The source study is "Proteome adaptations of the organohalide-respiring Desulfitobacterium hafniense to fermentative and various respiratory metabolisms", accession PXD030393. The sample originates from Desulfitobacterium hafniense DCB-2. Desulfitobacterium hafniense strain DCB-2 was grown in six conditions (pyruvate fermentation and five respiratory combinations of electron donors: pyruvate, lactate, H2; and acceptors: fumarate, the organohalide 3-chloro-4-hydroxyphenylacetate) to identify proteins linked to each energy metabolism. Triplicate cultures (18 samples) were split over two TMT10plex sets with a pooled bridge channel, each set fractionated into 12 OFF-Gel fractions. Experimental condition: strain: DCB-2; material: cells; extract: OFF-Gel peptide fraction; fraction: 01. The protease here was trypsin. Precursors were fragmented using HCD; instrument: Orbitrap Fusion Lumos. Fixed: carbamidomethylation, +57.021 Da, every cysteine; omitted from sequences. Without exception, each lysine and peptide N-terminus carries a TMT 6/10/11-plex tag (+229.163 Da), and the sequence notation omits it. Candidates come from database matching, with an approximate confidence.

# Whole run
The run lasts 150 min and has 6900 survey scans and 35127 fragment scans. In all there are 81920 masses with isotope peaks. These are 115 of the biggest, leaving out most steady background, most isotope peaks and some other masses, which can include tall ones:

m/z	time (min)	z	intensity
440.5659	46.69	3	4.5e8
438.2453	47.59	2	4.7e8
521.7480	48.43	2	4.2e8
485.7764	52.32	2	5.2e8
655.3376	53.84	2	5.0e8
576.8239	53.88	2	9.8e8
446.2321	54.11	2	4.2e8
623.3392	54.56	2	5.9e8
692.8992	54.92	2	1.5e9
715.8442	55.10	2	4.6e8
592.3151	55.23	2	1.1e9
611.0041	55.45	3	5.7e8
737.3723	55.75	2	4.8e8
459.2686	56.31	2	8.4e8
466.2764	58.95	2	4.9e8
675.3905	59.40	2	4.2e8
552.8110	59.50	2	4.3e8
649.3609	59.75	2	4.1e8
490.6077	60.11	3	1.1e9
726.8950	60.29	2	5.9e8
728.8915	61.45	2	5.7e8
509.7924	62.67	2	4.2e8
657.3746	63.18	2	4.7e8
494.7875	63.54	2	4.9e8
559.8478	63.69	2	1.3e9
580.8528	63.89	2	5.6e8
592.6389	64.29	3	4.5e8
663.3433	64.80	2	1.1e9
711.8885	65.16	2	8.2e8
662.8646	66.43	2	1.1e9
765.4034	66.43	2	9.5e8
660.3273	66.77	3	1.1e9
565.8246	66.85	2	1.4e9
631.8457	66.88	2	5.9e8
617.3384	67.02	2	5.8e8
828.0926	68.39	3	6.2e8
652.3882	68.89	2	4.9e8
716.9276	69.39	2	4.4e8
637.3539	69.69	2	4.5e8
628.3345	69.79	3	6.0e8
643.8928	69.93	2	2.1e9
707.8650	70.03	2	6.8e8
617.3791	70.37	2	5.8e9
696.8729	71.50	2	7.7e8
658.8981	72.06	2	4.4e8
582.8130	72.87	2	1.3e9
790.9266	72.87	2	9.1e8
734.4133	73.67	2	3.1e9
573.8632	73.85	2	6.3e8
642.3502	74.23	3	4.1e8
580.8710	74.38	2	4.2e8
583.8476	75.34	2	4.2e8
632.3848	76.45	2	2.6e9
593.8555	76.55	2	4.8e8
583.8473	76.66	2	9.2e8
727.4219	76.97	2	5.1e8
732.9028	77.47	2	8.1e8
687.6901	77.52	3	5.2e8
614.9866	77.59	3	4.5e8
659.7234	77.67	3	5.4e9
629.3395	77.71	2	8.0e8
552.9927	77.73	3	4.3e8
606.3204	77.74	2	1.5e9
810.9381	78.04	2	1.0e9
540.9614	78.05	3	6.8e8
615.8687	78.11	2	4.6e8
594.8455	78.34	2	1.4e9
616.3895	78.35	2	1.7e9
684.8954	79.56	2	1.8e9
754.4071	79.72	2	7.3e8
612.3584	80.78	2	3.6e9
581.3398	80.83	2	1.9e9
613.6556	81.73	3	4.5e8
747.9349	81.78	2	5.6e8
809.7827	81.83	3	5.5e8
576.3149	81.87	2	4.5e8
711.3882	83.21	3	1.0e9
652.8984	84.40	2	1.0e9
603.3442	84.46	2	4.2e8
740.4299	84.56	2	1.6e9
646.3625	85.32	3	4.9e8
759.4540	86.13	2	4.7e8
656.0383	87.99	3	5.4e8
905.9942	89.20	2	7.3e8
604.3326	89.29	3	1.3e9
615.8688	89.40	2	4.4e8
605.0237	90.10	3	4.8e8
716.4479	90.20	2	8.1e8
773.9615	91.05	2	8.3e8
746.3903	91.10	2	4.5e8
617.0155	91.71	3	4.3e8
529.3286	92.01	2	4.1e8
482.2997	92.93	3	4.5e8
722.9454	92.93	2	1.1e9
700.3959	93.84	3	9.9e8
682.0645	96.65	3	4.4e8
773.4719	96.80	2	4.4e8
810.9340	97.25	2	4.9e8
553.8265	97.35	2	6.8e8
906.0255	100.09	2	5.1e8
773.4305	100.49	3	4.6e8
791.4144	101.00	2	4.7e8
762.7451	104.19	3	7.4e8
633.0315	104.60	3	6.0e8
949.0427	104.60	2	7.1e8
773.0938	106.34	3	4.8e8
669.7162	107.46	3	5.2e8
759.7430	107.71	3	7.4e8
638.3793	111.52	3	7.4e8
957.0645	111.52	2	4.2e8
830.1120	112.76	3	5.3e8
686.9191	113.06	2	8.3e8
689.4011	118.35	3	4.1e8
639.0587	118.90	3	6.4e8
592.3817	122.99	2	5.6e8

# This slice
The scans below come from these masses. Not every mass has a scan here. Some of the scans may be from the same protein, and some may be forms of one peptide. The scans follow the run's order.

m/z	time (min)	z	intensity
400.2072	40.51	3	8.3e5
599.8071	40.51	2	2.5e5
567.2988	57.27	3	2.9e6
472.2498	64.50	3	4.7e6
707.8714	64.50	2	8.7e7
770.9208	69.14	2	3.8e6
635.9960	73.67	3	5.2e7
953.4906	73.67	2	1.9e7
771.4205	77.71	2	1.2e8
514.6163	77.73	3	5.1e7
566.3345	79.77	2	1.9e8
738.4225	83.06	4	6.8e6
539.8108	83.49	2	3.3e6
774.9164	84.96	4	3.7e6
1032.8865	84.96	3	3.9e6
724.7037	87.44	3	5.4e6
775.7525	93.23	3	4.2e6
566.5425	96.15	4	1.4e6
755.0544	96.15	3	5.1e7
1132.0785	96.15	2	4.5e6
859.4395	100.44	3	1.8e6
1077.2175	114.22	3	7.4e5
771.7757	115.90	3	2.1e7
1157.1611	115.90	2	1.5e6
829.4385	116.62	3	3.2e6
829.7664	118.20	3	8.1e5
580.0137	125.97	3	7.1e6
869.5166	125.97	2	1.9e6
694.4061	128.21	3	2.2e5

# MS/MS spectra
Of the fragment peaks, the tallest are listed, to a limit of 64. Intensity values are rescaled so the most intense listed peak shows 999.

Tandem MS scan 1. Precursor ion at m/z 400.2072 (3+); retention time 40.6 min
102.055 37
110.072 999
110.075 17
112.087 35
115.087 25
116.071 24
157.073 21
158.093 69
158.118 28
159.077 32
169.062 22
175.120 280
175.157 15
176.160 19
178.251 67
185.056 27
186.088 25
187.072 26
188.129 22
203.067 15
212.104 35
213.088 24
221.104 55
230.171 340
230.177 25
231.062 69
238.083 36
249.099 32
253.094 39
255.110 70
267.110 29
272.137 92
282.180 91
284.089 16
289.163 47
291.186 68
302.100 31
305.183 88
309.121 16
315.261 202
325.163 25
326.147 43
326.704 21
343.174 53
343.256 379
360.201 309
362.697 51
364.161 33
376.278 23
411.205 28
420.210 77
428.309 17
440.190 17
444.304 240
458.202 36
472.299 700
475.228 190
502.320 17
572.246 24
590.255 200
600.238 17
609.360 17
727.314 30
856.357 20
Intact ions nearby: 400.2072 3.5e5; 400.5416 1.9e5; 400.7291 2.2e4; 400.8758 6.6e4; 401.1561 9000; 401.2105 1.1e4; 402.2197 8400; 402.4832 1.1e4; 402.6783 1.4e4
Proposed sequence: LEHDDANR
Confidence: firm
Also possible: n/a
From: DNA-directed RNA polymerase subunit beta (rpoB, B8G1V8)
Ion assignments: 110.072 [imm H], 472.299 [b2], 343.256 [b1], 230.171 [cleaved tag], 360.201 [y3], 175.120 [y1], 444.304 [a2], 315.261 [a1], 590.255 [y5], 475.228 [y4], 272.137 [y2-17], 305.183 [b3^2], 420.210 [b5^2], 158.093 [y1-17], 231.062 [DD internal], 343.174 [y3-17], 362.697 [b4^2], 289.163 [y2], 253.094 [HD internal], 102.055 [imm E], 458.202 [y4-17], 112.087 [imm R-17], 364.161 [y6^2], 159.077 [DA-28 internal], 249.099 [EH-18 internal], 302.100 [DDA internal], 727.314 [y6], 267.110 [EH internal], 411.205 [b5-18^2], 187.072 [DA internal], 186.088 [AN internal], 572.246 [y5-18], 856.357 [y7], 609.360 [b3], 203.067 [DD-28 internal]

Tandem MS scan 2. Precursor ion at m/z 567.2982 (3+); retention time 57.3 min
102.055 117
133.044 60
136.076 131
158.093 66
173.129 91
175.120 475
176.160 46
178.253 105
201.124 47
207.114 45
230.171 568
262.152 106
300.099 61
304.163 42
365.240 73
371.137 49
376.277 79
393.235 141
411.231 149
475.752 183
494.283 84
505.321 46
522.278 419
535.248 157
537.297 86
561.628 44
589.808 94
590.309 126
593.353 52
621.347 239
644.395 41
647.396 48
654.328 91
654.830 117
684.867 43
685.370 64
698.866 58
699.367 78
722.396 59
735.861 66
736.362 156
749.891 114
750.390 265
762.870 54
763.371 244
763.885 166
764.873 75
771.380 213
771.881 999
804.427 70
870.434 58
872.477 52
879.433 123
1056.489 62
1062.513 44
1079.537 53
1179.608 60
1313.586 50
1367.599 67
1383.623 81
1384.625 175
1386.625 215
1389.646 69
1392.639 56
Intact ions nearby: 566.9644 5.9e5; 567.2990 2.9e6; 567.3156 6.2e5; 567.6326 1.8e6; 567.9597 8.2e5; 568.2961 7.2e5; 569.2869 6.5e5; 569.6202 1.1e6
Proposed sequence: YEVEECKER
Confidence: firm
Also possible: n/a
From: DNA-directed RNA polymerase subunit beta (rpoB, B8G1V8)
Ion assignments: 230.171 [cleaved tag], 175.120 [y1], 522.278 [b2], 750.390 [b4], 621.347 [b3], 475.752 [y5^2], 411.231 [y4^2], 393.235 [b1], 136.076 [imm Y], 590.309 [y7^2+i], 879.433 [b5], 654.830 [y8^2+i], 102.055 [imm E], 589.808 [y7^2], 654.328 [y8^2], 494.283 [a2], 699.367 [b7^2+i], 365.240 [a1], 804.427 [y4-17], 158.093 [y1-17], 133.044 [imm C(cam)], 722.396 [a4], 698.866 [b7^2], 1079.537 [y6], 593.353 [a3], 561.628 [precursor-17^3], 1062.513 [y6-17], 304.163 [y2], 644.395 [y3-17]

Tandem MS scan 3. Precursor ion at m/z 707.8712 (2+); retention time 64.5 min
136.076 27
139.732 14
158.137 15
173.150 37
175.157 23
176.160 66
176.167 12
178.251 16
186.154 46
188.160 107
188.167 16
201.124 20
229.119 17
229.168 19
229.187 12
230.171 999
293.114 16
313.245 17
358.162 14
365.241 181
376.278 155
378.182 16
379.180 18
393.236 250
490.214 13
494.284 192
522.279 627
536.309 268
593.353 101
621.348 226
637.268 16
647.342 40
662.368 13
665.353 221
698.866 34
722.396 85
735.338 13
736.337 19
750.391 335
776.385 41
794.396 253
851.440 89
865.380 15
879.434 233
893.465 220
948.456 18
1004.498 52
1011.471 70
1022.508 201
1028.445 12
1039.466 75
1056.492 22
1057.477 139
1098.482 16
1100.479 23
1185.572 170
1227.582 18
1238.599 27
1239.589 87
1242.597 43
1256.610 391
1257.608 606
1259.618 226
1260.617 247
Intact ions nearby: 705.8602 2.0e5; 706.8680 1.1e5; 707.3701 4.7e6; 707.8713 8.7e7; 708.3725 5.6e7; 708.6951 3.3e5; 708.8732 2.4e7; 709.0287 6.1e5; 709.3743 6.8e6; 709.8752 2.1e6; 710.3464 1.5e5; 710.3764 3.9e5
Compared with scan 2, the neutral mass is about 285.14 Da lighter. The peaks in common include that scan's b1, b2, b3, b4 and b5. Shifted by that mass: that scan's y6 to 794.396 (y4 here).
Proposed sequence: YEVEECK
Confidence: firm
Also possible: n/a
From: DNA-directed RNA polymerase subunit beta (rpoB, B8G1V8)
Ion assignments: 230.171 [cleaved tag], 522.279 [b2], 750.391 [b4], 536.309 [y2], 794.396 [y4], 393.236 [b1], 879.434 [b5], 621.348 [b3], 665.353 [y3], 893.465 [y5], 1022.508 [y6], 494.284 [a2], 365.241 [a1], 376.278 [y1], 593.353 [a3], 851.440 [a5], 722.396 [a4], 1039.466 [b6], 1011.471 [a6], 1004.498 [y6-18], 776.385 [y4-18], 647.342 [y3-18], 698.866 [precursor-18^2], 136.076 [imm Y], 201.124 [EV-28 internal], 229.119 [EV internal], 358.162 [EVE internal]

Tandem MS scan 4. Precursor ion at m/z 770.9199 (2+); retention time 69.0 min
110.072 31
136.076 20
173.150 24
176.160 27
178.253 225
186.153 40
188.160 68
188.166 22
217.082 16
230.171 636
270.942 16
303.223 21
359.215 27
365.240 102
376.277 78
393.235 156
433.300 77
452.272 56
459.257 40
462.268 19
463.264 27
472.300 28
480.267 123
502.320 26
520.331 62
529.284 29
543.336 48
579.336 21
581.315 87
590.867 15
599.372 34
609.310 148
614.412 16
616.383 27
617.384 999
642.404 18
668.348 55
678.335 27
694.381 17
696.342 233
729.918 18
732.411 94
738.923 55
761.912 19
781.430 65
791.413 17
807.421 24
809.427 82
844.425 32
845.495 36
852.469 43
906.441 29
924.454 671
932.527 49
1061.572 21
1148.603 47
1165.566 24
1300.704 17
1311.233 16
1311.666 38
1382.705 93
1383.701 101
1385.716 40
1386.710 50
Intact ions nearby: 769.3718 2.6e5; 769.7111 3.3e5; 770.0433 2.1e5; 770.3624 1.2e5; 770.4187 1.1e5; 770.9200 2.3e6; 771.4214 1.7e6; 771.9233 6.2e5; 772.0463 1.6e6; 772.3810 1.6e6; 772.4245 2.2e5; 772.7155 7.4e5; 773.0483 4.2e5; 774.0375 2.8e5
Proposed sequence: YSESIDPSGK
Confidence: firm
Also possible: n/a
From: DNA-directed RNA polymerase subunit beta (rpoB, B8G1V8)
Ion assignments: 617.384 [y4], 924.454 [b6], 230.171 [cleaved tag], 696.342 [b4], 393.235 [b1], 609.310 [b3], 480.267 [b2], 365.240 [a1], 732.411 [y5], 581.315 [a3], 809.427 [b5], 376.277 [y1], 433.300 [y2], 781.430 [a5], 520.331 [y3], 452.272 [a2], 668.348 [a4], 932.527 [y7], 1148.603 [y9], 845.495 [y6], 599.372 [y4-18], 906.441 [b6-18], 678.335 [b4-18], 502.320 [y3-18], 1165.566 [b9], 1061.572 [y8], 136.076 [imm Y], 761.912 [precursor-18^2], 791.413 [b5-18], 217.082 [SE internal]

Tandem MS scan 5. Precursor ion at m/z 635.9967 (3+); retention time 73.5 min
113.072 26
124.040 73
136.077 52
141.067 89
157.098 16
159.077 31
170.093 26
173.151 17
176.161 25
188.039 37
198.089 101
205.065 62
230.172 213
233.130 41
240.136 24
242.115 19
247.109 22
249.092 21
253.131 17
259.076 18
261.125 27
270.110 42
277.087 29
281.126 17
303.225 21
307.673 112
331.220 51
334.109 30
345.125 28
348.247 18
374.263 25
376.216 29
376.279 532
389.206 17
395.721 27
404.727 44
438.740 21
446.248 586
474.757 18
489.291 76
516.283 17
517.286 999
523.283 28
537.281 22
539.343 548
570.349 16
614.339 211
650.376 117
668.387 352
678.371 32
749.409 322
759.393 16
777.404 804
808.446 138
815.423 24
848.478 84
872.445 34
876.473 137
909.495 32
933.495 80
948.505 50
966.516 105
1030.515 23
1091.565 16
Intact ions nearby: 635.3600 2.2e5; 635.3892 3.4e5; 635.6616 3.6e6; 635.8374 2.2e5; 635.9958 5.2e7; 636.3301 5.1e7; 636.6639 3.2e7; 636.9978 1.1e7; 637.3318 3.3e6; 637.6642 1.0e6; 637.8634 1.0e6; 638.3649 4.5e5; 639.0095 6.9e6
Proposed sequence: TDAPYVGTGM(ox)EYK
Confidence: firm
Also possible: n/a
From: DNA-directed RNA polymerase subunit beta (rpoB, B8G1V8)
Ion assignments: 517.286 [b3], 777.404 [b5], 446.248 [b2], 539.343 [y2], 376.279 [y1], 668.387 [y3], 749.409 [a5], 230.172 [cleaved tag], 614.339 [b4], 808.446 [y5-64], 876.473 [b6], 650.376 [y3-18], 966.516 [y7-64], 141.067 [GT-18 internal], 848.478 [a6], 933.495 [b7], 489.291 [a3], 205.065 [GM(ox) internal], 136.077 [imm Y], 331.220 [b1], 233.130 [PY-28 internal], 872.445 [y5], 909.495 [y6-64], 159.077 [GT internal], 334.109 [GM(ox)E internal], 277.087 [M(ox)E internal], 261.125 [PY internal], 815.423 [y4], 1030.515 [y7], 249.092 [M(ox)E-28 internal], 303.225 [a1], 259.076 [M(ox)E-18 internal], 759.393 [b5-18], 157.098 [VG internal], 1091.565 [b9]

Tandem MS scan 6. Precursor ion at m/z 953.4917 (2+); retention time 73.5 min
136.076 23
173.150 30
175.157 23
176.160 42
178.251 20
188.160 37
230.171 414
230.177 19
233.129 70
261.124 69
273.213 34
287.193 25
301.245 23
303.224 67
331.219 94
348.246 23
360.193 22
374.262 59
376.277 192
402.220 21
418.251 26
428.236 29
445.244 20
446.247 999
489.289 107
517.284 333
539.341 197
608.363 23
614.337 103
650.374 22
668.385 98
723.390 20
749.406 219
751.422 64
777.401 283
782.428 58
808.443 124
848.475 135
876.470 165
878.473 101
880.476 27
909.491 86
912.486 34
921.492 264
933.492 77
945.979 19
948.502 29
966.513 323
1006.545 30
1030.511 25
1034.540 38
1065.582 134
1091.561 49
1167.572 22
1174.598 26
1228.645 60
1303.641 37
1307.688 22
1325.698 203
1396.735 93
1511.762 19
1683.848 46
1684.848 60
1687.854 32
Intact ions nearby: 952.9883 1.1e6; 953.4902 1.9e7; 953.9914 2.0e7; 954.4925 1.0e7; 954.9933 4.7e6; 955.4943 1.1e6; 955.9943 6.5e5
Same neutral mass as scan 5, at another charge and at about the same time. Shared peaks include scan 5's b5, b6, b7, b9, y1, y2, y3 and y7.
Proposed sequence: TDAPYVGTGM(ox)EYK
Confidence: firm
Also possible: n/a
From: DNA-directed RNA polymerase subunit beta (rpoB, B8G1V8)
Ion assignments: 446.247 [b2], 230.171 [cleaved tag], 517.284 [b3], 966.513 [y7-64], 777.401 [b5], 921.492 [precursor-64^2], 749.406 [a5], 1325.698 [y10-64], 539.341 [y2], 376.277 [y1], 876.470 [b6], 848.475 [a6], 1065.582 [y8-64], 808.443 [y5-64], 489.289 [a3], 614.337 [b4], 668.385 [y3], 331.219 [b1], 1396.735 [y11-64], 909.491 [y6-64], 933.492 [b7], 233.129 [PY-28 internal], 261.124 [PY internal], 303.224 [a1], 751.422 [y4-64], 1228.645 [y9-64], 1091.561 [b9], 1034.540 [b8], 1303.641 [b11-64], 1006.545 [a8], 428.236 [b2-18], 1174.598 [b10-64], 418.251 [a2], 1030.511 [y7], 136.076 [imm Y], 650.374 [y3-18], 360.193 [PYV internal], 1511.762 [y12-64]

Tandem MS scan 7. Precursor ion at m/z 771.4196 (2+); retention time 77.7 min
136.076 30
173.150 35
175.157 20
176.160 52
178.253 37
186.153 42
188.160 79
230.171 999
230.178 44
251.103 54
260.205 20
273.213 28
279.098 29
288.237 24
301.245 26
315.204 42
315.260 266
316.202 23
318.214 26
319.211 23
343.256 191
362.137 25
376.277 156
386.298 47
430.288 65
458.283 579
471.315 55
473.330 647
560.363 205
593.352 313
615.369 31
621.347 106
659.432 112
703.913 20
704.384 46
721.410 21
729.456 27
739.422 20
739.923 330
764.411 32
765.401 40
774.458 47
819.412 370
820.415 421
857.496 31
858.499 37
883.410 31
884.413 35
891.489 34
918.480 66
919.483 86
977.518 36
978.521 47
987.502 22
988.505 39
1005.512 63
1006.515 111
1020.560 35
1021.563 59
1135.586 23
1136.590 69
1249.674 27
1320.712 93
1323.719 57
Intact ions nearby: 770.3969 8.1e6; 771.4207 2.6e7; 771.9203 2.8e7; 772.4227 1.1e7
Proposed sequence: IDYM(ox)DVSPK
Confidence: firm
Also possible: n/a
From: DNA-directed RNA polymerase subunit beta (rpoB, B8G1V8)
Ion assignments: 230.171 [cleaved tag], 473.330 [y2], 458.283 [b2], 819.412 [b5-64], 593.352 [a3], 315.260 [a1], 560.363 [y3], 343.256 [b1], 376.277 [y1], 659.432 [y4], 621.347 [b3], 918.480 [b6-64], 430.288 [a2], 1005.512 [b7-64], 251.103 [DY-28 internal], 774.458 [y5], 704.384 [b4-64], 1020.560 [y7-64], 884.413 [b5+i], 883.410 [b5], 857.496 [y6-64], 136.076 [imm Y], 279.098 [DY internal], 362.137 [M(ox)DV internal], 1135.586 [y8-64], 739.422 [precursor-64^2]

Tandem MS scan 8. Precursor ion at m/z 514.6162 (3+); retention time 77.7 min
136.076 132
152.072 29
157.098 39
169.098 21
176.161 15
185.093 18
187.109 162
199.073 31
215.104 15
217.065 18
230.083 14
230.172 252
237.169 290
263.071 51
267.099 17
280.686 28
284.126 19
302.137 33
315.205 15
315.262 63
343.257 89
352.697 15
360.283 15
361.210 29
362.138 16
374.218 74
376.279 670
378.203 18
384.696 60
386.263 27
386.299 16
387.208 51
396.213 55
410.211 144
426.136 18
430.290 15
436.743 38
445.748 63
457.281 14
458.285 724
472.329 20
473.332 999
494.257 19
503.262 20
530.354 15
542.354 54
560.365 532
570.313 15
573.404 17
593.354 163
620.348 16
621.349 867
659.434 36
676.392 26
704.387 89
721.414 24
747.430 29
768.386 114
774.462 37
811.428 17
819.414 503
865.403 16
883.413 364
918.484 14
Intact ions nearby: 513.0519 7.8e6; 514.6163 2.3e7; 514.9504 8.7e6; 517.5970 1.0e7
Same neutral mass as scan 7, at another charge and at about the same time. Shared peaks include scan 7's b2, b3, b5, y1, y2, y3, y4 and y5.
Proposed sequence: IDYM(ox)DVSPK
Confidence: firm
Also possible: n/a
From: DNA-directed RNA polymerase subunit beta (rpoB, B8G1V8)
Ion assignments: 473.332 [y2], 621.349 [b3], 458.285 [b2], 376.279 [y1], 560.365 [y3], 819.414 [b5-64], 883.413 [b5], 237.169 [y2^2], 230.172 [cleaved tag], 593.354 [a3], 187.109 [VS internal], 136.076 [imm Y], 768.386 [b4], 704.387 [b4-64], 343.257 [b1], 315.262 [a1], 542.354 [y3-18], 263.071 [M(ox)D internal], 157.098 [SP-28 internal], 774.462 [y5], 659.434 [y4], 302.137 [DVS internal], 280.686 [y3^2], 169.098 [VS-18 internal], 284.126 [DVS-18 internal], 426.136 [DYM(ox) internal], 185.093 [SP internal], 362.138 [M(ox)DV internal], 865.403 [b5-18], 215.104 [DV internal], 430.290 [a2], 918.484 [b6-64]

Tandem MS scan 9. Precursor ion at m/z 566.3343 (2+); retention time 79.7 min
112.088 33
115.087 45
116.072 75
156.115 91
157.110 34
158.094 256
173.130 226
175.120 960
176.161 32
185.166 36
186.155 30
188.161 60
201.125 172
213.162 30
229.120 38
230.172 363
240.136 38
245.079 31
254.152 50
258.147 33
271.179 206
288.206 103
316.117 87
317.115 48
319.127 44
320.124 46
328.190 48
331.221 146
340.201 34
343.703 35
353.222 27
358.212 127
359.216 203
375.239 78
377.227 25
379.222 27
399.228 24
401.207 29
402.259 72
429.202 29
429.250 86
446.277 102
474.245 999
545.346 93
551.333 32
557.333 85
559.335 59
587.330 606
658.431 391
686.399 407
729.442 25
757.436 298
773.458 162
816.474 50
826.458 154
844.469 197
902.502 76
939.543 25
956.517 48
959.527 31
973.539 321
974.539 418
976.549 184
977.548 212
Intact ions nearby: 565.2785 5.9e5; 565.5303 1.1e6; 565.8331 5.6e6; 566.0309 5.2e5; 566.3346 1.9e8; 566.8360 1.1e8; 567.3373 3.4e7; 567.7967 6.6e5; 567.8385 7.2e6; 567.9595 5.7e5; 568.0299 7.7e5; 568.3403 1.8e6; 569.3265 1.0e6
Proposed sequence: EDIVASLR
Confidence: firm
Also possible: n/a
From: DNA-directed RNA polymerase subunit beta (rpoB, B8G1V8)
Ion assignments: 474.245 [b2], 175.120 [y1], 587.330 [b3], 686.399 [b4], 658.431 [y6], 230.172 [cleaved tag], 757.436 [b5], 158.094 [y1-17], 173.130 [SL-28 internal], 271.179 [y2-17], 359.216 [b1], 844.469 [b6], 201.125 [SL internal], 773.458 [y7], 826.458 [b6-18], 331.221 [a1], 358.212 [y3-17], 288.206 [y2], 446.277 [y4], 545.346 [y5], 429.250 [y4-17], 557.333 [precursor-18^2], 375.239 [y3], 559.335 [a3], 816.474 [a6], 328.190 [DIV internal], 240.136 [VAS-18 internal], 229.120 [DI internal], 185.166 [IV-28 internal], 157.110 [y1-18], 258.147 [VAS internal], 112.088 [imm R-17], 213.162 [IV internal], 939.543 [b7-18], 729.442 [a5], 399.228 [DIVA internal]

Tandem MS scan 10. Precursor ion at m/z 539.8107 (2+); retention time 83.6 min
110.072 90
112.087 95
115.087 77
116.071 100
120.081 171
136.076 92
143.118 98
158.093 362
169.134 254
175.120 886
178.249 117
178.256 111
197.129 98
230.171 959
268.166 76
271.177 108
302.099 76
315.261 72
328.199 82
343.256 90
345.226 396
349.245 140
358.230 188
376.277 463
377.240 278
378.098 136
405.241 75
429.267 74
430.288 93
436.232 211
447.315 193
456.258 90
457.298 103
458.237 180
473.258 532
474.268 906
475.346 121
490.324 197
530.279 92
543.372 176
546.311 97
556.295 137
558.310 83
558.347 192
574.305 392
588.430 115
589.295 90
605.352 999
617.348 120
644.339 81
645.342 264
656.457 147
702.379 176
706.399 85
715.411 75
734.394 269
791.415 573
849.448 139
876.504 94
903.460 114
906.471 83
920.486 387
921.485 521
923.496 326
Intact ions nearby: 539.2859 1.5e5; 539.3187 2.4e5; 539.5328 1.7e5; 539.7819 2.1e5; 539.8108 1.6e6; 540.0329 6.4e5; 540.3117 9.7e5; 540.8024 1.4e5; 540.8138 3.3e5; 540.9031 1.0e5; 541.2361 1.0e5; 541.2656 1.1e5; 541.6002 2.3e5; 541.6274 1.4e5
Proposed sequence: FLDEGLR
Confidence: firm
Also possible: n/a
From: DNA-directed RNA polymerase subunit beta (rpoB, B8G1V8)
Ion assignments: 605.352 [b3], 230.171 [cleaved tag], 474.268 [y4], 175.120 [y1], 791.415 [b5], 345.226 [y3], 158.093 [y1-17], 377.240 [b1], 734.394 [b4], 490.324 [b2], 702.379 [y6], 120.081 [imm F], 349.245 [a1], 271.177 [y2-17], 112.087 [imm R-17], 456.258 [y4-18], 589.295 [y5], 706.399 [a4], 328.199 [y3-17], 302.099 [DEG internal]

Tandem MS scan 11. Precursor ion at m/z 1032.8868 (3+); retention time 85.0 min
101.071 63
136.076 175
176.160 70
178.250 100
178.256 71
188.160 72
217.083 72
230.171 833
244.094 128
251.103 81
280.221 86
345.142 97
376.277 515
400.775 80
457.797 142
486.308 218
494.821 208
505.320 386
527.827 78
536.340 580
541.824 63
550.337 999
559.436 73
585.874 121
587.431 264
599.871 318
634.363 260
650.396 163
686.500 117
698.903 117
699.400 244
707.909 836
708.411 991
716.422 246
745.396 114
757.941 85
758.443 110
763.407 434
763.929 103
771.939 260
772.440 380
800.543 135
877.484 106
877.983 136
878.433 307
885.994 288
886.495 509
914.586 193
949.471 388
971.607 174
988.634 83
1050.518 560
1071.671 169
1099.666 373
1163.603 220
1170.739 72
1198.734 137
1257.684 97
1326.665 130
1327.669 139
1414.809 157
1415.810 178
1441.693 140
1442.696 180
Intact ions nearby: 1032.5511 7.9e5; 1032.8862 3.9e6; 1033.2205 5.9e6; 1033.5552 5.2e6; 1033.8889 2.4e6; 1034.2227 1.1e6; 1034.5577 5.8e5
Proposed sequence: KVNNGQVTDQIDYLTADEEEK
Confidence: firm
Also possible: n/a
From: DNA-directed RNA polymerase subunit beta (rpoB, B8G1V8)
Ion assignments: 550.337 [b6^2], 708.411 [b9^2+i], 707.909 [b9^2], 230.171 [cleaved tag], 1050.518 [y7], 376.277 [y1], 886.495 [b12^2+i], 763.407 [y4], 949.471 [y6], 505.320 [y2], 772.440 [b10^2+i], 1099.666 [b6], 599.871 [b7^2], 878.433 [y5], 885.994 [b12^2], 587.431 [b1], 634.363 [y3], 771.939 [b10^2], 699.400 [b9-17^2], 1163.603 [y8], 486.308 [b5^2], 914.586 [b4], 1442.696 [y10+i], 1415.810 [b9+i], 136.076 [imm Y], 971.607 [b5], 1071.671 [a6], 650.396 [b8^2], 1414.809 [b9], 457.797 [b4^2], 1441.693 [y10], 1327.669 [y9+i], 1198.734 [b7], 877.983 [b12-17^2+i], 800.543 [b3], 1326.665 [y9], 244.094 [DQ internal], 686.500 [b2], 698.903 [b9-18^2], 745.396 [y4-18], 877.484 [b12-17^2], 345.142 [TDQ internal], 400.775 [b3^2], 559.436 [a1], 217.083 [TD internal], 1170.739 [a7], 541.824 [b6-17^2], 101.071 [imm Q]

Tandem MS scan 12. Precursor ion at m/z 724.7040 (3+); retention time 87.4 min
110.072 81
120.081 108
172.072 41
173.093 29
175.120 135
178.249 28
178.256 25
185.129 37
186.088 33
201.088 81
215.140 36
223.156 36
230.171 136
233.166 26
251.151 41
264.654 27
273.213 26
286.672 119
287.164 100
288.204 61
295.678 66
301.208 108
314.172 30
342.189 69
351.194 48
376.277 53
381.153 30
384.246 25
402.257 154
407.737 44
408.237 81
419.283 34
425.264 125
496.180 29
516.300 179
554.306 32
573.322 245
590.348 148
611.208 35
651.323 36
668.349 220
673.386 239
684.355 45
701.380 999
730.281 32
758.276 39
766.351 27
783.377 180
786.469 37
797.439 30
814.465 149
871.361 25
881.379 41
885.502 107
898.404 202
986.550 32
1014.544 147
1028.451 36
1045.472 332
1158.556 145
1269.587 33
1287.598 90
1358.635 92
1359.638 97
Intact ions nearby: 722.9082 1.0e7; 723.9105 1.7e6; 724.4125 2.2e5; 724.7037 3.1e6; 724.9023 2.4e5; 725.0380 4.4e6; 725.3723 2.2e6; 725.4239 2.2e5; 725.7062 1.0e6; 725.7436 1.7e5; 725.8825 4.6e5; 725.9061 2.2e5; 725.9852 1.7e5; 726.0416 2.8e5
Proposed sequence: ATNGQIAELFDDNEHIR
Confidence: firm
Also possible: n/a
From: DNA-directed RNA polymerase subunit beta (rpoB, B8G1V8)
Ion assignments: 701.380 [b5], 1045.472 [y8], 573.322 [b4], 673.386 [a5], 668.349 [y5], 898.404 [y7], 783.377 [y6], 516.300 [b3], 402.257 [b2], 814.465 [b6], 1014.544 [b8], 1158.556 [y9], 230.171 [cleaved tag], 175.120 [y1], 425.264 [y3], 301.208 [b1], 120.081 [imm F], 885.502 [b7], 1359.638 [y11+i], 1358.635 [y11], 1287.598 [y10], 408.237 [y3-17], 201.088 [AE internal], 110.072 [imm H], 288.204 [y2], 684.355 [b5-17], 881.379 [y7-17], 251.151 [HI internal], 172.072 [NG internal], 185.129 [IA internal], 786.469 [a6], 651.323 [y5-17], 223.156 [HI-28 internal], 1028.451 [y8-17], 186.088 [GQ internal], 1269.587 [y10-18], 986.550 [a8], 554.306 [y4], 314.172 [IAE internal], 797.439 [b6-17], 381.153 [NEH internal], 173.093 [AE-28 internal], 496.180 [DNEH internal], 766.351 [y6-17], 273.213 [a1], 384.246 [b2-18]

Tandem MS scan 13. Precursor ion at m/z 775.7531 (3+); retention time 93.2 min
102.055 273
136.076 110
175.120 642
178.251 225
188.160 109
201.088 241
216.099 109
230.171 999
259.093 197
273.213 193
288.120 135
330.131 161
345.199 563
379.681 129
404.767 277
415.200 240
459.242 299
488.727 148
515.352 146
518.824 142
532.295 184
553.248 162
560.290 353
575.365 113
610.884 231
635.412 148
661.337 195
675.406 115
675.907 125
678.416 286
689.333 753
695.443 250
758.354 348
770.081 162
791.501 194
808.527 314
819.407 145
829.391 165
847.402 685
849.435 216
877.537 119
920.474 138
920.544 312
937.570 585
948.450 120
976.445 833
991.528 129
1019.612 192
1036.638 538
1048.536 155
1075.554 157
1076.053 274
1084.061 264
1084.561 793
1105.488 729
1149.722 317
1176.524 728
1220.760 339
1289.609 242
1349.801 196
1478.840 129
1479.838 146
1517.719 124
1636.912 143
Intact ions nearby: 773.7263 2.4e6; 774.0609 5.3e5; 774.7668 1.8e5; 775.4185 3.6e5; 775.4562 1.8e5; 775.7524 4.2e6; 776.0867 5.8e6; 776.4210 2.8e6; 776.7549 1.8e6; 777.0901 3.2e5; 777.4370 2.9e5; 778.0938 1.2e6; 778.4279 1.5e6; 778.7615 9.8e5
Proposed sequence: DNTESAEEALVEIYKR
Confidence: firm
Also possible: n/a
From: DNA-directed RNA polymerase subunit beta (rpoB, B8G1V8)
Ion assignments: 230.171 [cleaved tag], 976.445 [b7], 689.333 [b4], 1105.488 [b8], 1176.524 [b9], 847.402 [b6], 175.120 [y1], 937.570 [y5], 345.199 [b1], 1036.638 [y6], 560.290 [b3], 758.354 [b5-18], 1220.760 [y8], 1149.722 [y7], 808.527 [y4], 920.544 [y5-17], 459.242 [b2], 678.416 [y3-17], 404.767 [y4^2], 102.055 [imm E], 695.443 [y3], 1289.609 [b10], 201.088 [AE internal], 610.884 [y8^2], 259.093 [EE internal], 1349.801 [y9], 661.337 [a4], 791.501 [y4-17], 1019.612 [y6-17], 532.295 [a3], 829.391 [b6-18], 770.081 [precursor-17^3], 330.131 [AEE internal], 515.352 [y2-17], 1479.838 [y10+i], 819.407 [a6], 1636.912 [y12], 518.824 [y6^2], 288.120 [ESA internal], 1478.840 [y10], 675.907 [y9^2+i], 1517.719 [b12], 948.450 [a7], 675.406 [y9^2], 575.365 [y7^2], 136.076 [imm Y], 216.099 [NT internal]

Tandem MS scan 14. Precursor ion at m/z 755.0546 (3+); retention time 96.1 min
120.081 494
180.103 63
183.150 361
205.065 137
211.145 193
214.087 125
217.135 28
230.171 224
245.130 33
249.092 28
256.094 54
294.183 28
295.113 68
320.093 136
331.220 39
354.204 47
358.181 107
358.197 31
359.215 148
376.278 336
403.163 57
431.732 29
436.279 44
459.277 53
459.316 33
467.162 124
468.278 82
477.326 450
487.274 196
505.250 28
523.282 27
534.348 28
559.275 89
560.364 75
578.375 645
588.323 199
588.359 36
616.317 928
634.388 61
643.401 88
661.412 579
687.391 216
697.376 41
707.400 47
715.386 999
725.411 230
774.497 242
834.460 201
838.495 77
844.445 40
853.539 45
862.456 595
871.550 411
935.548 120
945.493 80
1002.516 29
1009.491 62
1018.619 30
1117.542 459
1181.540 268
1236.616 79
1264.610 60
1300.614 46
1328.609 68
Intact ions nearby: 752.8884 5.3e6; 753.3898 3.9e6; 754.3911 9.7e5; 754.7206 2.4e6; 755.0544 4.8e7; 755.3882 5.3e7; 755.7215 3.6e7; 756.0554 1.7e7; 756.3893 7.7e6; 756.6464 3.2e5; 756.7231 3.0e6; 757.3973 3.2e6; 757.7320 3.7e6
Proposed sequence: EQEVFM(ox)GDFPLM(ox)TTK
Confidence: firm
Also possible: n/a
From: DNA-directed RNA polymerase subunit beta (rpoB, B8G1V8)
Ion assignments: 715.386 [b4], 616.317 [b3], 578.375 [y3], 862.456 [b5], 661.412 [y4-64], 120.081 [imm F], 1117.542 [b8-64], 477.326 [y2], 871.550 [y6-64], 183.150 [PL-28 internal], 376.278 [y1], 1181.540 [b8], 774.497 [y5-64], 725.411 [y4], 230.171 [cleaved tag], 687.391 [a4], 834.460 [a5], 588.323 [a3], 487.274 [b2], 211.145 [PL internal], 359.215 [b1], 205.065 [M(ox)G internal], 320.093 [M(ox)GD internal], 467.162 [FM(ox)GD internal], 935.548 [y6], 358.181 [PLM(ox) internal], 468.278 [y6^2], 945.493 [b6-64], 838.495 [y5], 560.364 [y3-18], 295.113 [FM(ox) internal], 1328.609 [b9], 1009.491 [b6], 1264.610 [b9-64], 459.277 [a2], 707.400 [y4-18], 354.204 [y4-18^2], 1300.614 [a9], 436.279 [y6-64^2], 697.376 [b4-18], 844.445 [b5-18], 331.220 [a1], 459.316 [y2-18], 245.130 [FP internal], 1018.619 [y7-64], 1002.516 [b7-64], 249.092 [M(ox)T internal], 217.135 [FP-28 internal], 505.250 [FPLM(ox) internal]

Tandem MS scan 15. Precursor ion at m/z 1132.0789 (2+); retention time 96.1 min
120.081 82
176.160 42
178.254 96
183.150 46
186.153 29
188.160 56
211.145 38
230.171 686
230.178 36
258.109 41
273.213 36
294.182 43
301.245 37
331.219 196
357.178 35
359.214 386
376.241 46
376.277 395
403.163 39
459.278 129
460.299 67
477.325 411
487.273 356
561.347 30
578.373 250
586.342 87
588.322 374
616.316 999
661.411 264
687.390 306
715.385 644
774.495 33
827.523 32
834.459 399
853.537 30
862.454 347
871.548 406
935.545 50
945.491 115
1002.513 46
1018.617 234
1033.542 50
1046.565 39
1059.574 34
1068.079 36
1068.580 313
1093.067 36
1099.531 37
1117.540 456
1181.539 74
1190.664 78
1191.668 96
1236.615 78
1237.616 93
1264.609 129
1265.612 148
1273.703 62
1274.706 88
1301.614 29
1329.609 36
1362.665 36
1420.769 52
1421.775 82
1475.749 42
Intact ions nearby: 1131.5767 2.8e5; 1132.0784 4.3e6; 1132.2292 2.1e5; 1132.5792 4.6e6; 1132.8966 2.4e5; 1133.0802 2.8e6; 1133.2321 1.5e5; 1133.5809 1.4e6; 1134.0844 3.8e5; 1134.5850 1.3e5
Same neutral mass as scan 14, in a different charge state and at about the same time. The peaks in common include that scan's b3, b4, b5, b8, y1, y2, y3 and y6.
Proposed sequence: EQEVFM(ox)GDFPLM(ox)TTK
Confidence: firm
Also possible: n/a
From: DNA-directed RNA polymerase subunit beta (rpoB, B8G1V8)
Ion assignments: 616.316 [b3], 230.171 [cleaved tag], 715.385 [b4], 1117.540 [b8-64], 477.325 [y2], 871.548 [y6-64], 834.459 [a5], 376.277 [y1], 359.214 [b1], 588.322 [a3], 487.273 [b2], 862.454 [b5], 687.390 [a4], 661.411 [y4-64], 578.373 [y3], 1018.617 [y7-64], 331.219 [a1], 1265.612 [b9-64+i], 459.278 [a2], 1264.609 [b9-64], 945.491 [b6-64], 1191.668 [y9-64+i], 120.081 [imm F], 1190.664 [y9-64], 1181.539 [b8], 460.299 [y2-17], 935.545 [y6], 1002.513 [b7-64], 183.150 [PL-28 internal], 258.109 [QE internal], 211.145 [PL internal], 357.178 [QEV internal], 774.495 [y5-64], 561.347 [y3-17]

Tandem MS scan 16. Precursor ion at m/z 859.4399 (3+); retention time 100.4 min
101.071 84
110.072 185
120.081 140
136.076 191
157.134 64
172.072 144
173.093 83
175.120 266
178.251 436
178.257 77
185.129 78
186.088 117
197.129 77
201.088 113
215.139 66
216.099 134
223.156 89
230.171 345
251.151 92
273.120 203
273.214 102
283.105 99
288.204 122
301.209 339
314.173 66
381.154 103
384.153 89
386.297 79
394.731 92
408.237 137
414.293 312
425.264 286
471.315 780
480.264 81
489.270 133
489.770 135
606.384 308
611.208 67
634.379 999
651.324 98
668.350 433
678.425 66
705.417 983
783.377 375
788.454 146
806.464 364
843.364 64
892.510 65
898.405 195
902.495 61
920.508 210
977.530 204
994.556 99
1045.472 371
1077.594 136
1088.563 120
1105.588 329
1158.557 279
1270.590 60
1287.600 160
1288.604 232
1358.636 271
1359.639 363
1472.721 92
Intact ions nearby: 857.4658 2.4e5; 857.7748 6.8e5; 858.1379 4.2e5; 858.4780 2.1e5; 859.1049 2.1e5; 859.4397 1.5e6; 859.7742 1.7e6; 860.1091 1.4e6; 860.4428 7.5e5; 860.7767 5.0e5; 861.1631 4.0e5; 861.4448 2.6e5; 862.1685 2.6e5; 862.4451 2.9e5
Against scan 12, this peptide measures about 404.21 Da heavier. The peaks in common include scan 12's y3, y5, y6, y7, y8, y9, y10 and y11. Shifted by that mass: that scan's b2 to 806.464 (b6 here), b3 to 920.508 (b7 here), b4 to 977.530 (b8 here), b5 to 1105.588 (b9 here).
Proposed sequence: ALGYATNGQIAELFDDNEHIR
Confidence: firm
Also possible: n/a
From: DNA-directed RNA polymerase subunit beta (rpoB, B8G1V8)
Ion assignments: 634.379 [b4], 705.417 [b5], 471.315 [b3], 668.350 [y5], 783.377 [y6], 1045.472 [y8], 806.464 [b6], 1359.639 [y11+i], 230.171 [cleaved tag], 301.209 [b1], 1105.588 [b9], 414.293 [b2], 606.384 [a4], 425.264 [y3], 1158.557 [y9], 1358.636 [y11], 175.120 [y1], 1288.604 [y10+i], 920.508 [b7], 977.530 [b8], 273.120 [TNG internal], 898.405 [y7], 136.076 [imm Y], 110.072 [imm H], 1287.600 [y10], 788.454 [b6-18], 172.072 [NG internal], 120.081 [imm F], 408.237 [y3-17], 1077.594 [a9], 216.099 [TN internal], 288.204 [y2], 1088.563 [b9-17], 186.088 [GQ internal], 201.088 [AE internal], 381.154 [NEH internal], 273.214 [a1], 651.324 [y5-17], 251.151 [HI internal], 223.156 [HI-28 internal], 101.071 [imm Q], 173.093 [AT internal], 386.297 [a2], 185.129 [IA internal], 314.173 [IAE internal], 892.510 [a7], 157.134 [IA-28 internal], 902.495 [b7-18]

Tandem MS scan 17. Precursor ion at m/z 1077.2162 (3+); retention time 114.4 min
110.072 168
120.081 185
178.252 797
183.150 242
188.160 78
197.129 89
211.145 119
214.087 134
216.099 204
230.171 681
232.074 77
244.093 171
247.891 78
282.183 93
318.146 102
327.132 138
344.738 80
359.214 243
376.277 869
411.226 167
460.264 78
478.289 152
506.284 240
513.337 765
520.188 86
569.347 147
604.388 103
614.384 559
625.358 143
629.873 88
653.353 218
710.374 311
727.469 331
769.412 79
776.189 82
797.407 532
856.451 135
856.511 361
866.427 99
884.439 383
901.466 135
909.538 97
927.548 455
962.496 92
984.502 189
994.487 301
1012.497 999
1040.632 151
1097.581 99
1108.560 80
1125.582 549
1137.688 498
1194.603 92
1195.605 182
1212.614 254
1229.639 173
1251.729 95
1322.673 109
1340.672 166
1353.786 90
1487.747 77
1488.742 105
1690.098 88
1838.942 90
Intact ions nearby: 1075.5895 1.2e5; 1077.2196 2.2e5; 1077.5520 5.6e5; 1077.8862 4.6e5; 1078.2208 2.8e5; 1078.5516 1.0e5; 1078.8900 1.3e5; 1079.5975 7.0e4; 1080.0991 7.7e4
Proposed sequence: EFFGSSQLSQFM(ox)DQTNPLAELTHK
Confidence: firm
Also possible: n/a
From: DNA-directed RNA polymerase subunit beta (rpoB, B8G1V8)
Ion assignments: 1012.497 [b7], 376.277 [y1], 513.337 [y2], 230.171 [cleaved tag], 614.384 [y3], 1125.582 [b8], 797.407 [b5], 1137.688 [y8], 927.548 [y6], 884.439 [b6], 856.511 [y5], 727.469 [y4], 710.374 [b4], 994.487 [b7-18], 1212.614 [b9], 359.214 [b1], 183.150 [PL-28 internal], 506.284 [b2], 653.353 [b3], 216.099 [SQ internal], 984.502 [a7], 120.081 [imm F], 244.093 [DQ internal], 110.072 [imm H], 411.226 [PLAE internal], 1340.672 [b10], 478.289 [a2], 1040.632 [y7], 569.347 [y8^2], 625.358 [a3], 211.145 [PL internal], 1322.673 [b10-18], 1488.742 [b11+i], 866.427 [b6-18], 1097.581 [a8], 909.538 [y6-18], 1251.729 [y9], 282.183 [PLA internal], 1194.603 [b9-18], 1108.560 [b8-17], 769.412 [a5], 1487.747 [b11]

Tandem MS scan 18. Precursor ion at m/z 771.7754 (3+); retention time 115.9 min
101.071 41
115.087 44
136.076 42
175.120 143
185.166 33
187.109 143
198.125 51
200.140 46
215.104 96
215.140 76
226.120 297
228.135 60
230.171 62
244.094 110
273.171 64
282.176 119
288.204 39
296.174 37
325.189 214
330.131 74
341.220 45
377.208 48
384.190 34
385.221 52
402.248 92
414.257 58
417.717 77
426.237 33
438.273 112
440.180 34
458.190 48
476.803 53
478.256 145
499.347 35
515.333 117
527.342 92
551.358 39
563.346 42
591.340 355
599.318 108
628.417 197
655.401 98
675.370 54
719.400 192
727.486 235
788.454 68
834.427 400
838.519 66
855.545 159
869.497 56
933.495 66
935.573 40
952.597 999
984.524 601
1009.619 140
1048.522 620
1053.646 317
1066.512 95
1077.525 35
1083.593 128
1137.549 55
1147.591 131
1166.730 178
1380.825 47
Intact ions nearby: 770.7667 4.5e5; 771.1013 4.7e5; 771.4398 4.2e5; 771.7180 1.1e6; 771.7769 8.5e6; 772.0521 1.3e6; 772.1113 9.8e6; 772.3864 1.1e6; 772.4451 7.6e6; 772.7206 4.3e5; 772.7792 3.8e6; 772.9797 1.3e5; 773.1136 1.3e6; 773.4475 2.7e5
Proposed sequence: M(ox)TIQDVDVITPQVLINIR
Confidence: firm
Also possible: n/a
From: DNA-directed RNA polymerase subunit beta (rpoB, B8G1V8)
Ion assignments: 952.597 [y8], 1048.522 [b7], 984.524 [b7-64], 834.427 [b5], 591.340 [b3], 1053.646 [y9], 226.120 [PQ internal], 727.486 [y6], 325.189 [PQV internal], 628.417 [y5], 719.400 [b4], 1166.730 [y10], 855.545 [y7], 478.256 [b2], 187.109 [DV-28 internal], 175.120 [y1], 1147.591 [b8], 1083.593 [b8-64], 515.333 [y4], 438.273 [PQVL internal], 244.094 [QD internal], 655.401 [b4-64], 215.104 [DV internal], 527.342 [b3-64], 402.248 [y3], 215.140 [TI internal], 330.131 [DVD internal], 933.495 [b6], 838.519 [y7-17], 230.171 [cleaved tag], 228.135 [QV internal], 414.257 [b2-64], 869.497 [b6-64], 476.803 [y8^2], 385.221 [y3-17], 198.125 [PQ-28 internal], 377.208 [b1], 458.190 [QDVD internal], 1380.825 [y12], 200.140 [QV-28 internal], 341.220 [QVL internal], 563.346 [a3], 101.071 [imm Q], 935.573 [y8-17], 288.204 [y2], 551.358 [PQVLI internal], 426.237 [TPQV internal]

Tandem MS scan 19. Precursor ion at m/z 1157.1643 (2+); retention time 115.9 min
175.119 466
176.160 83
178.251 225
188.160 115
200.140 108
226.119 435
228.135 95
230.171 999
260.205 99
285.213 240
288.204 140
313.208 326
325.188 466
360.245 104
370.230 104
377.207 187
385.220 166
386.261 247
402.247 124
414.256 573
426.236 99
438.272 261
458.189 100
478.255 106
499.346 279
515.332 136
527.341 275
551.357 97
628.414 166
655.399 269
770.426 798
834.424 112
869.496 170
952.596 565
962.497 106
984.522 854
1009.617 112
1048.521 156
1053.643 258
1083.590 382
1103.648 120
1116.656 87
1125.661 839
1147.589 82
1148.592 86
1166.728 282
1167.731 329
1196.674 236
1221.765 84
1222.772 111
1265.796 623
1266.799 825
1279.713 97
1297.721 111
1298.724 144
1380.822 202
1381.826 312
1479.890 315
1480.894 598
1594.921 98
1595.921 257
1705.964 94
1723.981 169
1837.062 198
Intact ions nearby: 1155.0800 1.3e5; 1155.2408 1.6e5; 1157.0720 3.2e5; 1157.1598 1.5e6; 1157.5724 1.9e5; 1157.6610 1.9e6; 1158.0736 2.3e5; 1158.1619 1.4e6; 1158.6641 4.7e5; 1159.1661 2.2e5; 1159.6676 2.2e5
Same neutral mass as scan 18, at another charge and at about the same time. Shared peaks include scan 18's y2, y3, y4, y5, y8, y9, y10 and y12.
Proposed sequence: M(ox)TIQDVDVITPQVLINIR
Confidence: firm
Also possible: n/a
From: DNA-directed RNA polymerase subunit beta (rpoB, B8G1V8)
Ion assignments: 230.171 [cleaved tag], 984.522 [b7-64], 1266.799 [y11+i], 770.426 [b5-64], 1265.796 [y11], 414.256 [b2-64], 952.596 [y8], 325.188 [PQV internal], 175.119 [y1], 1083.590 [b8-64], 1167.731 [y10+i], 1479.890 [y13], 1381.826 [y12+i], 1166.728 [y10], 527.341 [b3-64], 655.399 [b4-64], 438.272 [PQVL internal], 1053.643 [y9], 1196.674 [b9-64], 1380.822 [y12], 377.207 [b1], 869.496 [b6-64], 628.414 [y5], 385.220 [y3-17], 1048.521 [b7], 1298.724 [b10-64+i], 288.204 [y2], 515.332 [y4], 402.247 [y3], 834.424 [b5], 1297.721 [b10-64], 478.255 [b2], 458.189 [QDVD internal], 426.236 [TPQV internal], 1594.921 [y14], 551.357 [PQVLI internal], 1705.964 [y15-17], 1148.592 [b8+i], 1147.589 [b8]

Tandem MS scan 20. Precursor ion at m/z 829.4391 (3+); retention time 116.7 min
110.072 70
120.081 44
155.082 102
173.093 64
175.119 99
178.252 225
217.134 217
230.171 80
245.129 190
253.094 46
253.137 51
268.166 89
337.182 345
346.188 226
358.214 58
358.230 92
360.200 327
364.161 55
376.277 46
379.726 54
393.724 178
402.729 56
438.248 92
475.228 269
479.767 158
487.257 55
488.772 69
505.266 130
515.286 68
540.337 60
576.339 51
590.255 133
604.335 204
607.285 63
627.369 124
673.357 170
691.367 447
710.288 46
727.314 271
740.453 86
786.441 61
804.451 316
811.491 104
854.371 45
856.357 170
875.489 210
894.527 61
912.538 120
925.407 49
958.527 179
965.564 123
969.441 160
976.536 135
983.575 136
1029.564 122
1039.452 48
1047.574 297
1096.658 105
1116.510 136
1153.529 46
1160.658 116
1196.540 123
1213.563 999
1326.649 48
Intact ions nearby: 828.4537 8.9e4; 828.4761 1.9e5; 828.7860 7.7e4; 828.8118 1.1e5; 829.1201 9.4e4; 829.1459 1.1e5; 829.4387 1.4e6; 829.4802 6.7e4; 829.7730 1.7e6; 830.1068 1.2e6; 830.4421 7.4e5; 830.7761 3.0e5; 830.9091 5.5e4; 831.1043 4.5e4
Relative to scan 1, the neutral mass is about 1287.70 Da heavier. The peaks in common include scan 1's y1, y3, y4, y5, y6, y6^2 and y7.
Proposed sequence: QM(ox)VSIATALIPFLEHDDANR
Confidence: firm
Also possible: n/a
From: DNA-directed RNA polymerase subunit beta (rpoB, B8G1V8)
Ion assignments: 1213.563 [y10], 691.367 [b4], 360.200 [y3], 804.451 [b5], 1047.574 [b8], 727.314 [y6], 475.228 [y4], 217.134 [PF-28 internal], 875.489 [b6], 604.335 [b3], 245.129 [PF internal], 958.527 [b7-18], 673.357 [b4-18], 856.357 [y7], 969.441 [y8], 1116.510 [y9], 983.575 [b8-64], 976.536 [b7], 590.255 [y5], 505.266 [b2], 627.369 [b4-64], 1196.540 [y10-17], 1029.564 [b8-18], 912.538 [b7-64], 1160.658 [b9], 1096.658 [b9-64], 811.491 [b6-64], 155.082 [AT-18 internal], 175.119 [y1], 358.230 [b1], 740.453 [b5-64], 230.171 [cleaved tag], 110.072 [imm H], 173.093 [AT internal], 607.285 [y10^2], 786.441 [b5-18], 540.337 [b3-64], 358.214 [IPF internal], 364.161 [y6^2], 487.257 [b2-18], 576.339 [a3], 1326.649 [y11], 710.288 [y6-17], 253.094 [HD internal], 120.081 [imm F]

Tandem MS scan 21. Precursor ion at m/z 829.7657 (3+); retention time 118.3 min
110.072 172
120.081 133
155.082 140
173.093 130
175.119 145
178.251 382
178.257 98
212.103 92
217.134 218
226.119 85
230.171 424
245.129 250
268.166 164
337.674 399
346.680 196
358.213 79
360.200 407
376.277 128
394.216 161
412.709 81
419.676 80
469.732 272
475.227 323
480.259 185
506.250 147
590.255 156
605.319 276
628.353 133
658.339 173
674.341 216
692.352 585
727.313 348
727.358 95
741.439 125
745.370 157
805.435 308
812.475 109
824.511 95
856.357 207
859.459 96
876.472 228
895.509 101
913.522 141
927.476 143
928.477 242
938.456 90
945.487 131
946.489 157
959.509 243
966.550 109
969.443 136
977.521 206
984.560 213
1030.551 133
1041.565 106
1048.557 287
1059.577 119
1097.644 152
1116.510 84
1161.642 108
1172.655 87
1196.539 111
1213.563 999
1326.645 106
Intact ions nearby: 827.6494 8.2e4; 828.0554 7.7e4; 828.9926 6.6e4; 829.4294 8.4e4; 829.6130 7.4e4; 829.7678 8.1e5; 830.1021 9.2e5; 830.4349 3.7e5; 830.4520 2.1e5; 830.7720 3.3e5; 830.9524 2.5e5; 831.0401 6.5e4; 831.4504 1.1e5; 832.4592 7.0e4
Compared with scan 20, this peptide measures about 0.98 Da heavier. Shared peaks include scan 20's y4, y5, y6, y7, y8, y9, y10 and y11. Shifted by that mass: scan 20's b2 to 506.250, b3 to 605.319, b4 to 692.352, b5 to 805.435, b6 to 876.472.
Proposed sequence: Q(deam)M(ox)VSIATALIPFLEHDDANR
Confidence: firm
Also possible: n/a
From: DNA-directed RNA polymerase subunit beta (rpoB, B8G1V8)
Ion assignments: 1213.563 [y10], 692.352 [b4], 230.171 [cleaved tag], 360.200 [y3], 727.313 [y6], 475.227 [y4], 805.435 [b5], 1048.557 [b8], 605.319 [b3], 245.129 [PF internal], 959.509 [b7-18], 876.472 [b6], 217.134 [PF-28 internal], 674.341 [b4-18], 984.560 [b8-64], 856.357 [y7], 977.521 [b7], 110.072 [imm H], 590.255 [y5], 1097.644 [b9-64], 506.250 [b2], 175.119 [y1], 913.522 [b7-64], 155.082 [AT-18 internal], 969.443 [y8], 1030.551 [b8-18], 120.081 [imm F], 628.353 [b4-64], 173.093 [AT internal], 741.439 [b5-64], 1196.539 [y10-17], 812.475 [b6-64], 1161.642 [b9], 1326.645 [y11], 1116.510 [y9], 419.676 [y7-18^2], 358.213 [IPF internal]

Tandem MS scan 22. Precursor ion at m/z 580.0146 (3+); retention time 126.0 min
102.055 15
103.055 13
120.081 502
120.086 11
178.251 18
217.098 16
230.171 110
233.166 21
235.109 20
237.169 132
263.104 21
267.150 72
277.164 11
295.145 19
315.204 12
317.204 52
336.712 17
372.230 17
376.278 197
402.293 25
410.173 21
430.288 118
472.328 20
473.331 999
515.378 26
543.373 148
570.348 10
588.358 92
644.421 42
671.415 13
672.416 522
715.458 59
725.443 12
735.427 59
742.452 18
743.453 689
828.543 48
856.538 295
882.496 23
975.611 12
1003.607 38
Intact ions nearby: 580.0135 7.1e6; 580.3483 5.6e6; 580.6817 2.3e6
Proposed sequence: SLLEALFFDPK
Confidence: firm
Also possible: n/a
From: DNA-directed RNA polymerase subunit beta (rpoB, B8G1V8)
Ion assignments: 473.331 [y2], 743.453 [b5], 672.416 [b4], 120.081 [imm F], 856.538 [b6], 376.278 [y1], 543.373 [b3], 237.169 [y2^2], 430.288 [b2], 230.171 [cleaved tag], 588.358 [y3], 267.150 [FF-28 internal], 715.458 [a5], 735.427 [y4], 317.204 [b1], 828.543 [a6], 644.421 [a4], 1003.607 [b7], 515.378 [a3], 402.293 [a2], 882.496 [y5], 263.104 [FD internal], 410.173 [FFD internal], 235.109 [FD-28 internal], 295.145 [FF internal], 102.055 [imm E], 975.611 [a7], 725.443 [b5-18], 570.348 [y3-18]

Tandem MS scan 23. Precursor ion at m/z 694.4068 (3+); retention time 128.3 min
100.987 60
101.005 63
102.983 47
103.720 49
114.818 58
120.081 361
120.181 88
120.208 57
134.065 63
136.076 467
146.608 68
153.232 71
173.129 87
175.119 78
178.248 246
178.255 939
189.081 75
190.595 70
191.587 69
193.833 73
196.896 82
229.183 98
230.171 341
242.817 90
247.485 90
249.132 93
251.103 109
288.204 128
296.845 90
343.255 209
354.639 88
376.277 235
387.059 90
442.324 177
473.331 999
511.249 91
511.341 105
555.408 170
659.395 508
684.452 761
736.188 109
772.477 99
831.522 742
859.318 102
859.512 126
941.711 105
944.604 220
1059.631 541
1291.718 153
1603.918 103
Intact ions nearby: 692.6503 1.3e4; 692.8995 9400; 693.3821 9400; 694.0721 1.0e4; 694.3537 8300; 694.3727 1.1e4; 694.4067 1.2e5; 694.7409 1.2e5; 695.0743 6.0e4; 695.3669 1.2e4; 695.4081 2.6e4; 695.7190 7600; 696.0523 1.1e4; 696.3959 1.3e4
Proposed sequence: LVLEFIDYSLGEPK
Confidence: firm
Also possible: n/a
From: DNA-directed RNA polymerase subunit beta (rpoB, B8G1V8)
Ion assignments: 473.331 [y2], 684.452 [b4], 831.522 [b5], 1059.631 [b7], 659.395 [y4], 136.076 [imm Y], 120.081 [imm F], 230.171 [cleaved tag], 376.277 [y1], 944.604 [b6], 343.255 [b1], 442.324 [b2], 555.408 [b3], 1291.718 [b9-18], 859.512 [y6], 251.103 [YS internal], 772.477 [y5]

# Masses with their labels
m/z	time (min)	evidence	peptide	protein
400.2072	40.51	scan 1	LEHDDANR	rpoB
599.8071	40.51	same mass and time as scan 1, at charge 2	LEHDDANR	rpoB
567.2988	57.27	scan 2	YEVEECKER	rpoB
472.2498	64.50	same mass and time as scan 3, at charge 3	YEVEECK	rpoB
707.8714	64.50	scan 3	YEVEECK	rpoB
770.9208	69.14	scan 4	YSESIDPSGK	rpoB
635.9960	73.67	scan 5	TDAPYVGTGM(ox)EYK	rpoB
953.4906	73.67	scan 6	TDAPYVGTGM(ox)EYK	rpoB
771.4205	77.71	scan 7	IDYM(ox)DVSPK	rpoB
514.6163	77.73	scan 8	IDYM(ox)DVSPK	rpoB
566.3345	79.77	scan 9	EDIVASLR	rpoB
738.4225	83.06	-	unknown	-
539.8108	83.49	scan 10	FLDEGLR	rpoB
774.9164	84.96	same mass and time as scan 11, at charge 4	KVNNGQVTDQIDYLTADEEEK	rpoB
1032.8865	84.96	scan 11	KVNNGQVTDQIDYLTADEEEK	rpoB
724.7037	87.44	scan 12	ATNGQIAELFDDNEHIR	rpoB
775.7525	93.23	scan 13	DNTESAEEALVEIYKR	rpoB
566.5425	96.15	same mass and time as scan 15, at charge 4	EQEVFM(ox)GDFPLM(ox)TTK	rpoB
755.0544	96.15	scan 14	EQEVFM(ox)GDFPLM(ox)TTK	rpoB
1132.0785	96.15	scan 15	EQEVFM(ox)GDFPLM(ox)TTK	rpoB
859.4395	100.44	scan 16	ALGYATNGQIAELFDDNEHIR	rpoB
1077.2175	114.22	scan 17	EFFGSSQLSQFM(ox)DQTNPLAELTHK	rpoB
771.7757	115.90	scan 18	M(ox)TIQDVDVITPQVLINIR	rpoB
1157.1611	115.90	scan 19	M(ox)TIQDVDVITPQVLINIR	rpoB
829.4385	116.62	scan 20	QM(ox)VSIATALIPFLEHDDANR	rpoB
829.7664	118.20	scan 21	Q(deam)M(ox)VSIATALIPFLEHDDANR	rpoB
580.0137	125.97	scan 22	SLLEALFFDPK	rpoB
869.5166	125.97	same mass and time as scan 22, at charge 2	SLLEALFFDPK	rpoB
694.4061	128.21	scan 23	LVLEFIDYSLGEPK	rpoB

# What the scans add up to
- Scans 1, 2, 3, 4, 5, 6, 7, 8, 9, 10, 11, 12, 13, 14, 15, 16, 17, 18, 19, 20, 21, 22 and 23: 18 peptides of DNA-directed RNA polymerase subunit beta (rpoB, B8G1V8). These scans cover residues 38-44, 60-82, 106-120, 144-153, 196-216, 222-237, 251-261, 291-298, 347-364, 372-395, 461-481, 518-546 and 563-575 of its 1115 residues.